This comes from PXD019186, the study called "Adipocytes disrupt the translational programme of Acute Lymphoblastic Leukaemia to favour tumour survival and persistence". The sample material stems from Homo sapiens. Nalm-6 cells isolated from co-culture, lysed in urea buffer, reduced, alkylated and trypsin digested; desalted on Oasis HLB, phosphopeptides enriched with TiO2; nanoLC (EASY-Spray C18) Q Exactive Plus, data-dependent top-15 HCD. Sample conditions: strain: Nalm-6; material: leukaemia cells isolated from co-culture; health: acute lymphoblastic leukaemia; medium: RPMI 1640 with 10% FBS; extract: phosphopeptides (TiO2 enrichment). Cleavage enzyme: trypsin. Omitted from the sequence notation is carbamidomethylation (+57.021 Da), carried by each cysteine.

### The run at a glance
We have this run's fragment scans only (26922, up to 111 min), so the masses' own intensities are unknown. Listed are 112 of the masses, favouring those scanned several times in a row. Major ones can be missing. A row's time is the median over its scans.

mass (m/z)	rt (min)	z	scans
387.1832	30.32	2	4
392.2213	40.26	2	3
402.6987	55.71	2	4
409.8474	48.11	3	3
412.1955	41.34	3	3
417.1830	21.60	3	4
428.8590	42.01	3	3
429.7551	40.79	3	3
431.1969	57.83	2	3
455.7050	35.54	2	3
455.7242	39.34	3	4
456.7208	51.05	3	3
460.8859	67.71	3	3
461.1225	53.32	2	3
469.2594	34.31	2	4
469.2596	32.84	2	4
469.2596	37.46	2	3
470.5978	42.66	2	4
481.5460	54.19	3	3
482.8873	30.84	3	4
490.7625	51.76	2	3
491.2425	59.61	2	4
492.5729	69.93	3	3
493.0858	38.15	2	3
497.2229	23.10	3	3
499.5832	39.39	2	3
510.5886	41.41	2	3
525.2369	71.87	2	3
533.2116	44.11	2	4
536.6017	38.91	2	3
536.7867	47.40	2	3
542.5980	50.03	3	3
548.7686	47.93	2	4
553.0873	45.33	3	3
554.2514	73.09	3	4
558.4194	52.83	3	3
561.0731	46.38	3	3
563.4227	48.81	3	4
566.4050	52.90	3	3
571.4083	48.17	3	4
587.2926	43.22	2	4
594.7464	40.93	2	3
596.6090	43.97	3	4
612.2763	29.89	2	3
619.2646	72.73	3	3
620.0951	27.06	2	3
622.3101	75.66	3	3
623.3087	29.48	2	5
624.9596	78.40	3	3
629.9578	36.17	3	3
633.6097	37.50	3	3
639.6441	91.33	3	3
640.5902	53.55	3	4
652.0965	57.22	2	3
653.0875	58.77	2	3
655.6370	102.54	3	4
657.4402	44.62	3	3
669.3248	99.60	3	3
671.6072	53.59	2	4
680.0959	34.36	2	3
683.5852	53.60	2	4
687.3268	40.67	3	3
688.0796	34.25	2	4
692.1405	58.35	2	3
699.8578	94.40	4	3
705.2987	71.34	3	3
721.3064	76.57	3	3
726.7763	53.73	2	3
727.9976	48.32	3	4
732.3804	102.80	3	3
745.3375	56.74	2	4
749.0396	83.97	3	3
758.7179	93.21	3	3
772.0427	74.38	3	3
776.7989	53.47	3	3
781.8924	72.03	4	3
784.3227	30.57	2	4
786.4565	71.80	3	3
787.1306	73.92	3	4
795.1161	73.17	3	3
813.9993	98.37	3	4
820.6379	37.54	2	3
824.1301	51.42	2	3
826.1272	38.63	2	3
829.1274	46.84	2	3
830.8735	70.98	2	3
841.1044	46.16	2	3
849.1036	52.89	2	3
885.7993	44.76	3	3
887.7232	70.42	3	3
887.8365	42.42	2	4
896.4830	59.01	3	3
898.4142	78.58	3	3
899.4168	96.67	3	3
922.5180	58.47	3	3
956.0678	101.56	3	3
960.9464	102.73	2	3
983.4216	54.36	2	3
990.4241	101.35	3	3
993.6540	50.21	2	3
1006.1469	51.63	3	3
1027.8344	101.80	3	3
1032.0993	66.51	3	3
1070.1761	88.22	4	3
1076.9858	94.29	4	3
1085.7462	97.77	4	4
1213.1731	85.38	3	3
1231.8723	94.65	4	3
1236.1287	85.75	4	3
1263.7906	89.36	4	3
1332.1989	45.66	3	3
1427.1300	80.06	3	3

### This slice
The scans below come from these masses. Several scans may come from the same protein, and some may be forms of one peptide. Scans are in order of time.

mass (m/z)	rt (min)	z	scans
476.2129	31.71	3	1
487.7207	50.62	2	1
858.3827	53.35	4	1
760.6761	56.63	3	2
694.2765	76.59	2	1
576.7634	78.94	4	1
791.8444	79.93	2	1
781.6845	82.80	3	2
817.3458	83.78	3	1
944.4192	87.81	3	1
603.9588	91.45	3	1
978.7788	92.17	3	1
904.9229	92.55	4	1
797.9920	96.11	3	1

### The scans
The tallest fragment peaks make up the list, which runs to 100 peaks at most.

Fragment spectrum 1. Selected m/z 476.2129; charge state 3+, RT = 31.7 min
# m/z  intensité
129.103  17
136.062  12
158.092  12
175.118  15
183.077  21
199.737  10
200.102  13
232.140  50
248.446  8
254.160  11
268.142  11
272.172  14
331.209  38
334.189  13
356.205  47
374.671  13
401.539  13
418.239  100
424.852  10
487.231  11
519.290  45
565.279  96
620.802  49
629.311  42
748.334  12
Suggested sequence: AQRPQS(ph)CTSVGR (confident)
Peak identities:
m/z 158.092: y1-NH3
m/z 175.118: y1
m/z 183.077: b2-NH3
m/z 200.102: b2
m/z 232.140: y2
m/z 254.160: int RP
m/z 331.209: y3
m/z 356.205: b3
m/z 374.671: y7-H3PO4 2+
m/z 418.239: y4
m/z 487.231: y9-H3PO4 2+
m/z 519.290: y5
m/z 565.279: y10-H3PO4 2+
m/z 629.311: y11-H3PO4 2+
m/z 748.334: y7-H3PO4

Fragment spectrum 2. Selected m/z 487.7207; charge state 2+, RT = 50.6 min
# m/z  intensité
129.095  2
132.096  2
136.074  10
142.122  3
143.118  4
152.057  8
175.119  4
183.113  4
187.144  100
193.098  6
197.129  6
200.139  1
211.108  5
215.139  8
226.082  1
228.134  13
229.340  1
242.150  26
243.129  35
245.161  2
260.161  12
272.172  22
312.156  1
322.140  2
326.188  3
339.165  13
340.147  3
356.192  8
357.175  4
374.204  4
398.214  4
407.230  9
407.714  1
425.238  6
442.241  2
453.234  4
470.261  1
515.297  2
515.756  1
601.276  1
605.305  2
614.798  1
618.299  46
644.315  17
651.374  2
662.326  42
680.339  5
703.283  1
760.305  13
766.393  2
Suggested sequence: TIGYTS(ph)PR (leaning); alternatively TIGYT(ph)SPR (doubtful)
These differ only in where the modification sits.
Peak identities (best match):
m/z 136.074: imm. Y
m/z 175.119: y1
m/z 187.144: a2
m/z 197.129: b2-H2O
m/z 215.139: b2
m/z 272.172: y2
m/z 322.140: int GYT
m/z 442.241: y4-H3PO4
m/z 662.326: y6-H3PO4
m/z 760.305: y6

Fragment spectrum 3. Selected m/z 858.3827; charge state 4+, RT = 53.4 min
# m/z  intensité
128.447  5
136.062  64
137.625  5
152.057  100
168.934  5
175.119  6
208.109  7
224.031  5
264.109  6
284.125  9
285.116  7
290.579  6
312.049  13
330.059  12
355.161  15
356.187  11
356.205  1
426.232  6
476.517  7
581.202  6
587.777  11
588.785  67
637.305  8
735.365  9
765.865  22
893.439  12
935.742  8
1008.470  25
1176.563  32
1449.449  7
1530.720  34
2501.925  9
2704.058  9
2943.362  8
Suggested sequence: AGSSASS(ph)PPSASSSPHPSAAVPAADPADSASGSSNKR (doubtful); alternatively AGSSASSPPSASSS(ph)PHPSAAVPAADPADSASGSSNKR (doubtful)
These differ only in where the modification sits.
Peak identities (best match):
m/z 175.119: y1
m/z 284.125: int ADP
m/z 285.116: b4-H2O
m/z 355.161: int PAAD
m/z 426.232: int PSAAV
m/z 588.785: y12 2+
m/z 735.365: y7
m/z 765.865: y16 2+
m/z 893.439: y9
m/z 1008.470: y10
m/z 1176.563: y12
m/z 1530.720: y16

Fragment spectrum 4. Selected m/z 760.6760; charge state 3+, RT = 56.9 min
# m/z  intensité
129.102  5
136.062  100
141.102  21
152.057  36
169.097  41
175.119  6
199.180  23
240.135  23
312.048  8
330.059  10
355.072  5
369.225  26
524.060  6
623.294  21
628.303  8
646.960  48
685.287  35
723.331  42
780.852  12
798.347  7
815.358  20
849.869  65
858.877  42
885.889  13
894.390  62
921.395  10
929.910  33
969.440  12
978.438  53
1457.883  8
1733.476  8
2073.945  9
Suggested sequence: LLPAASS(ph)DAESGTGSSDREPPR (fairly confident)
Peak identities:
m/z 141.102: int PA-CO
m/z 169.097: int PA
m/z 175.119: y1
m/z 199.180: a2
m/z 240.135: int PAA
m/z 369.225: y3
m/z 623.294: y12 2+
m/z 685.287: y20 3+
m/z 723.331: y14 2+
m/z 780.852: y15 2+
m/z 815.358: y16-H3PO4 2+
m/z 858.877: y17-H3PO4 2+
m/z 894.390: y18-H3PO4 2+
m/z 929.910: y19-H3PO4 2+
m/z 978.438: y20-H3PO4 2+

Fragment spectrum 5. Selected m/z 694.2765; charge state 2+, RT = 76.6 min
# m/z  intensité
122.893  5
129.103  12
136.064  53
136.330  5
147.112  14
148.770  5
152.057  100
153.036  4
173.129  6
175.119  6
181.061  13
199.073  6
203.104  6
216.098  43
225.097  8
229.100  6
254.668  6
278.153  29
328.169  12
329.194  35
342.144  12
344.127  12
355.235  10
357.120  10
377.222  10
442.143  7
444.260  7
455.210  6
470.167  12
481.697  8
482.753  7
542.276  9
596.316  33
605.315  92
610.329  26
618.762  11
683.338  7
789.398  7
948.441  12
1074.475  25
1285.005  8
Suggested sequence: SQGS(ph)PMDPMVMK (confident)
Peak identities:
m/z 129.103: y1-H2O
m/z 147.112: y1
m/z 199.073: b2-NH3
m/z 216.098: b2
m/z 278.153: y2
m/z 328.169: int PMV
m/z 342.144: b4-H3PO4
m/z 344.127: int PMD
m/z 377.222: y3
m/z 605.315: y5
m/z 948.441: y8
m/z 1074.475: y10-H3PO4

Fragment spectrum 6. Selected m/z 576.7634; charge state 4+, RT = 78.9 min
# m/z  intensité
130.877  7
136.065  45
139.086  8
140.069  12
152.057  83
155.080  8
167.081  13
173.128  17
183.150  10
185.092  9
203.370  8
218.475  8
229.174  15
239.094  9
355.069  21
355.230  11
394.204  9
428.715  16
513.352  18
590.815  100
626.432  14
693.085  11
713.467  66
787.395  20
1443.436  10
Suggested sequence: ETADS(ph)HENNMDGPISLIRPK (doubtful); alternatively ET(ph)ADSHENNMDGPISLIRPK (doubtful)
These differ only in where the modification sits.
Peak identities (best match):
m/z 513.352: y4
m/z 626.432: y5
m/z 713.467: y6

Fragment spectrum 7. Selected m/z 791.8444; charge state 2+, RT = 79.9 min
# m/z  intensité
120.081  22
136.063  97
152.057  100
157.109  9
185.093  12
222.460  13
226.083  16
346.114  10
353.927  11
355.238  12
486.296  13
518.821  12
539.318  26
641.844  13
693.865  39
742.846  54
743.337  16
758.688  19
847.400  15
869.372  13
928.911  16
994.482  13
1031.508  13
Suggested sequence: SPSLS(ph)PSPPS(ph)PLEK (tentative); alternatively SPSLSPS(ph)PPS(ph)PLEK (doubtful)
These differ only in where the modification sits.
Peak identities (best match):
m/z 185.093: b2
m/z 486.296: y4
m/z 742.846: precursor-H3PO4 2+
m/z 847.400: y7

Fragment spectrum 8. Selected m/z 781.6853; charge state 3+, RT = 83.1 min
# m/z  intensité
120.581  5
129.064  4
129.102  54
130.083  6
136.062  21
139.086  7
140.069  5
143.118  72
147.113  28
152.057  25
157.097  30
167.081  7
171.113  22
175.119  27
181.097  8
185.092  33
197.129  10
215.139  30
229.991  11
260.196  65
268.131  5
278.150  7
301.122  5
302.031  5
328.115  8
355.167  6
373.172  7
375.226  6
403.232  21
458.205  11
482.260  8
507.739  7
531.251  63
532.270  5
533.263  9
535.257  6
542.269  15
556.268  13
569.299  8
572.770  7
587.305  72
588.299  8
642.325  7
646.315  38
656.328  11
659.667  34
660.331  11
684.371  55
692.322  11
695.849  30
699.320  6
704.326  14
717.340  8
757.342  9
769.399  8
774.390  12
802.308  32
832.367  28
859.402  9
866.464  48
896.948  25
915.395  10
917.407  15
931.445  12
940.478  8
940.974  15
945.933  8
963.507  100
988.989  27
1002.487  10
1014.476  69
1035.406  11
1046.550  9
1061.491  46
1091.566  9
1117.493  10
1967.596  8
Suggested sequence: GLPSTS(ph)SKEDVTPPLS(ph)PDDLK (doubtful); alternatively GLPSTSS(ph)KEDVTPPLS(ph)PDDLK (doubtful); alternatively GLPST(ph)SSKEDVTPPLS(ph)PDDLK (doubtful); alternatively GLPSTSSKEDVT(ph)PPLS(ph)PDDLK (doubtful)
These differ only in where the modification sits.
Peak identities (best match):
m/z 129.102: y1-H2O
m/z 143.118: a2
m/z 147.113: y1
m/z 171.113: b2
m/z 260.196: y2
m/z 328.115: int PDD
m/z 373.172: int KED
m/z 375.226: y3
m/z 482.260: y9-H3PO4 2+
m/z 531.251: y9 2+
m/z 542.269: b11-H3PO4 2+
m/z 572.770: y10-H2O 2+
m/z 587.305: y5
m/z 656.328: y6-H3PO4
m/z 866.464: y8-H3PO4
m/z 945.933: y17-H3PO4 2+
m/z 963.507: y9-H3PO4
m/z 1061.491: y9

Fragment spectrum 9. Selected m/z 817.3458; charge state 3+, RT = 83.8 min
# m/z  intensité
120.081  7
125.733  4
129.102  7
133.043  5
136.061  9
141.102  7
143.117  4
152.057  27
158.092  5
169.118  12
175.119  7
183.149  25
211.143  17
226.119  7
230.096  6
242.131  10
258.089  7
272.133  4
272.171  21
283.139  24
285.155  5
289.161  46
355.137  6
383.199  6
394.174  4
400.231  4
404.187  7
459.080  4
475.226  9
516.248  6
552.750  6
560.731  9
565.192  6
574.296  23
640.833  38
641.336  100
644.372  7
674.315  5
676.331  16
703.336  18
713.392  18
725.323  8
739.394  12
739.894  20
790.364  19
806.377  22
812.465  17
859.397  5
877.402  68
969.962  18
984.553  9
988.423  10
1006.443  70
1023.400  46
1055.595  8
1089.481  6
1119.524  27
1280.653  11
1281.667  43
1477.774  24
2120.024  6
Suggested sequence: GHDEGSS(ph)LEEPLIESSEVADNR (tentative); alternatively GHDEGS(ph)SLEEPLIESSEVADNR (tentative)
These differ only in where the modification sits.
Peak identities (best match):
m/z 158.092: y1-NH3
m/z 175.119: y1
m/z 272.133: y2-NH3
m/z 289.161: y2
m/z 404.187: y3
m/z 475.226: y4
m/z 560.731: b11-H3PO4 2+
m/z 565.192: b6-H2O
m/z 574.296: y5
m/z 703.336: y6
m/z 790.364: y7
m/z 859.397: y8-H2O
m/z 877.402: y8
m/z 988.423: b18 2+
m/z 1006.443: y9
m/z 1023.400: b10-H3PO4
m/z 1089.481: b21-H3PO4 2+
m/z 1119.524: y10

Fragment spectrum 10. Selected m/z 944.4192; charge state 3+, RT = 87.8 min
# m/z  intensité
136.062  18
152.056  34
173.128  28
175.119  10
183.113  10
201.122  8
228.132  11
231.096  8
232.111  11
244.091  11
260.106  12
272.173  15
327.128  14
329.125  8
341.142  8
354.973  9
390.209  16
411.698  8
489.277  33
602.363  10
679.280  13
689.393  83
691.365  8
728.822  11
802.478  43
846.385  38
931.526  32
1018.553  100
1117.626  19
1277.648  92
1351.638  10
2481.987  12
Suggested sequence: SLDNKGDT(ph)DGEDQVCVSEISIVTNR (tentative); alternatively S(ph)LDNKGDTDGEDQVCVSEISIVTNR (tentative)
These differ only in where the modification sits.
Peak identities (best match):
m/z 173.128: a2
m/z 175.119: y1
m/z 183.113: b2-H2O
m/z 201.122: b2
m/z 228.132: int QV
m/z 232.111: int VC-CO
m/z 244.091: int DQ
m/z 260.106: int VC
m/z 390.209: y3
m/z 489.277: y4
m/z 602.363: y5
m/z 679.280: b13-H3PO4 2+
m/z 689.393: y6
m/z 802.478: y7
m/z 931.526: y8
m/z 1018.553: y9
m/z 1117.626: y10
m/z 1277.648: y11

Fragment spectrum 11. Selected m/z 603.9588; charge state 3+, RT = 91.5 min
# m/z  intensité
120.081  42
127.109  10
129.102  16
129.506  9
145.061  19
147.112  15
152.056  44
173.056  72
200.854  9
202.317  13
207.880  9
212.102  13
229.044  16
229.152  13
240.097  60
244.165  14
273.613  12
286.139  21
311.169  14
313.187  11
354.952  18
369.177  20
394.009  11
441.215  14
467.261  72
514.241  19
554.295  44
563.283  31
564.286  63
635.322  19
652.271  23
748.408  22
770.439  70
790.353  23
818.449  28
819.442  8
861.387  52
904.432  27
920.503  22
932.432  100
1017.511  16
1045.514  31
Suggested sequence: RPMEFEAALLSPGS(ph)PK (fairly confident)
Peak identities:
m/z 120.081: imm. F
m/z 129.102: y1-H2O
m/z 147.112: y1
m/z 244.165: y2
m/z 313.187: y3-H3PO4
m/z 467.261: y5-H3PO4
m/z 514.241: b4
m/z 554.295: y6-H3PO4
m/z 652.271: y6
m/z 790.353: b6
m/z 861.387: b7
m/z 904.432: a8
m/z 932.432: b8
m/z 1017.511: a9
m/z 1045.514: b9

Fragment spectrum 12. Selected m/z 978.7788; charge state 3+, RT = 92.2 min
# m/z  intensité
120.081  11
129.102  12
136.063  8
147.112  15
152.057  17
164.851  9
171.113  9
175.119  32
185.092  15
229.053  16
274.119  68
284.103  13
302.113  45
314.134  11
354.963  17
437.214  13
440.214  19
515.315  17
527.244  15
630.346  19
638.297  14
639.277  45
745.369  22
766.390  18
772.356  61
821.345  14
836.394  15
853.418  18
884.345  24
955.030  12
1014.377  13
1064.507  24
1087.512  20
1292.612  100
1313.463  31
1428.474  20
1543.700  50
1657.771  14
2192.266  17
Suggested sequence: KFTNFQSPNIDPTEENDLDDS(ph)LSVK picked at isotope +1 (tentative); alternatively KFTNFQSPNIDPTEENDLDDSLS(ph)VK picked at isotope +1 (tentative)
These differ only in where the modification sits.
Peak identities (best match):
m/z 120.081: imm. F
m/z 129.102: y1-H2O
m/z 147.112: y1
m/z 185.092: int SP
m/z 314.134: int DPT
m/z 440.214: int PNID
m/z 515.315: y5-H3PO4
m/z 630.346: y6-H3PO4
m/z 638.297: b11-NH3 2+
m/z 745.369: y7-H3PO4
m/z 766.390: b6
m/z 772.356: y14-H3PO4 2+
m/z 821.345: y14 2+
m/z 836.394: b7-NH3
m/z 853.418: b7
m/z 1064.507: b9
m/z 1087.512: y10-H3PO4
m/z 1292.612: b11
m/z 1543.700: y14-H3PO4

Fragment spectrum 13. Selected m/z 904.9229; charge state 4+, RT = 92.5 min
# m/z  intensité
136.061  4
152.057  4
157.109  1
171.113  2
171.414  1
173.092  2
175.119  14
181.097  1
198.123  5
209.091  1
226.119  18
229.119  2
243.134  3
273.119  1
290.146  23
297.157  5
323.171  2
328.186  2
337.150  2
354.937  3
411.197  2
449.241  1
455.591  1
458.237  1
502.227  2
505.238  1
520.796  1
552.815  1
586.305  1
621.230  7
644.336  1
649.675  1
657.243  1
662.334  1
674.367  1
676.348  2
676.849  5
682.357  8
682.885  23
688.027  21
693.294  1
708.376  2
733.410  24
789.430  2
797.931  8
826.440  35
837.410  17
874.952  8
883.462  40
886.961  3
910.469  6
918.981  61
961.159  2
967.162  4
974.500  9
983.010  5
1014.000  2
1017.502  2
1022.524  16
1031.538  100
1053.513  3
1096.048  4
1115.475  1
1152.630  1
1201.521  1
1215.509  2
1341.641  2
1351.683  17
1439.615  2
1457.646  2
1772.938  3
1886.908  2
Suggested sequence: TAST(ph)PT(ph)PPQTGGGLEPQANGETPQVAVIVRPDDR (doubtful); alternatively TAS(ph)T(ph)PTPPQTGGGLEPQANGETPQVAVIVRPDDR (doubtful); alternatively TAS(ph)TPT(ph)PPQTGGGLEPQANGETPQVAVIVRPDDR (doubtful); alternatively TAST(ph)PTPPQT(ph)GGGLEPQANGETPQVAVIVRPDDR (doubtful)
These differ only in where the modification sits.
Peak identities (best match):
m/z 157.109: y1-H2O
m/z 171.113: int GL
m/z 173.092: b2
m/z 175.119: y1
m/z 198.123: int PQ-CO
m/z 226.119: int PQ
m/z 243.134: int LE
m/z 273.119: y2-NH3
m/z 290.146: y2
m/z 297.157: int PQA
m/z 323.171: int PPQ
m/z 411.197: int PQAN
m/z 455.591: y12 3+
m/z 502.227: y4
m/z 520.796: y9 2+
m/z 621.230: b6-H3PO4
m/z 674.367: y12-NH3 2+
m/z 682.885: y12 2+
m/z 688.027: y19 3+
m/z 733.410: y13 2+
m/z 797.931: y14 2+
m/z 826.440: y15 2+
m/z 874.952: y16-NH3 2+
m/z 883.462: y16 2+
m/z 910.469: y17-NH3 2+
m/z 918.981: y17 2+
m/z 974.500: y18-NH3 2+
m/z 983.010: y18 2+
m/z 1022.524: y19-H2O 2+
m/z 1031.538: y19 2+
m/z 1096.048: y20 2+
m/z 1215.509: b13-H3PO4

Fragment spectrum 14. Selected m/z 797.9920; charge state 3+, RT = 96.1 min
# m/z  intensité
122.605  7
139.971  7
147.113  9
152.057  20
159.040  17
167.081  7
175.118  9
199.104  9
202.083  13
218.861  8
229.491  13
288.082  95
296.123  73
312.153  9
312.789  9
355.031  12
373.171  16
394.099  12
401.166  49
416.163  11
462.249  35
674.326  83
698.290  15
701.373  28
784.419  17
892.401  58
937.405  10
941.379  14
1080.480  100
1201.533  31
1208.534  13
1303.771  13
Suggested sequence: NSMT(ph)PNAPYQQGMSMPDVMGR (leaning); alternatively NSMTPNAPY(ph)QQGMSMPDVMGR (doubtful)
These differ only in where the modification sits.
Peak identities (best match):
m/z 175.118: y1
m/z 202.083: b2
m/z 312.153: int PDV
m/z 416.163: b4-H3PO4
m/z 462.249: y4
m/z 674.326: y6
m/z 698.290: b7-H3PO4
m/z 892.401: y8
m/z 1080.480: y10
m/z 1208.534: y11

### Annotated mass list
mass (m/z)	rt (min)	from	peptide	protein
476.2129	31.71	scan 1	AQRPQS(ph)CTSVGR	GTSE1
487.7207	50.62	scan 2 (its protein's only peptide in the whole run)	TIGYTS(ph)PR (site uncertain)	KMT2E (rests on one peptide)
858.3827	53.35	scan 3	AGSSASS(ph)PPSASSSPHPSAAVPAADPADSASGSSNKR (only a guess)	TENT4B, if the peptide is right
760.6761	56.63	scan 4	LLPAASS(ph)DAESGTGSSDREPPR	MTCL1
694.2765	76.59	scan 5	SQGS(ph)PMDPMVMK	ARID1B
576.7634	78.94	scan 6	ETADS(ph)HENNMDGPISLIRPK (only a guess)	IKZF2, if the peptide is right
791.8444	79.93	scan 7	SPSLS(ph)PSPPS(ph)PLEK (only a guess)	MAP1B, if the peptide is right
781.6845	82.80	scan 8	GLPSTS(ph)SKEDVTPPLS(ph)PDDLK (site uncertain)	MTCL1
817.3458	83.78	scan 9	GHDEGSS(ph)LEEPLIESSEVADNR (site uncertain)	IKZF2
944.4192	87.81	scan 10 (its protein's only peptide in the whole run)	SLDNKGDT(ph)DGEDQVCVSEISIVTNR (site uncertain)	AFTPH (rests on one peptide)
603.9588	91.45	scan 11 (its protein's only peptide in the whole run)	RPMEFEAALLSPGS(ph)PK	AKIRIN1 (rests on one peptide)
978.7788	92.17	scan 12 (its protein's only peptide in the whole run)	KFTNFQSPNIDPTEENDLDDS(ph)LSVK picked at isotope +1 (site uncertain)	AFTPH (rests on one peptide)
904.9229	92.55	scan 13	TAST(ph)PT(ph)PPQTGGGLEPQANGETPQVAVIVRPDDR (site uncertain)	EIF4G1
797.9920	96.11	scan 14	NSMT(ph)PNAPYQQGMSMPDVMGR (site uncertain)	ARID1B

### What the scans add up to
- Scans 4 and 8: 2 peptides of Microtubule cross-linking factor 1 (MTCL1, Q9Y4B5). These scans cover residues 226-247 and 1406-1426 of its 1905 residues.
- Scans 5 and 14: 2 peptides of AT-rich interactive domain-containing protein 1B (ARID1B, Q8NFD5). These scans cover residues 596-607 and 1322-1342 of its 2319 residues.
- Scans 10 and 12: 2 peptides of Aftiphilin (AFTPH, Q6ULP2). These scans cover residues 284-308 and 389-413 of its 936 residues.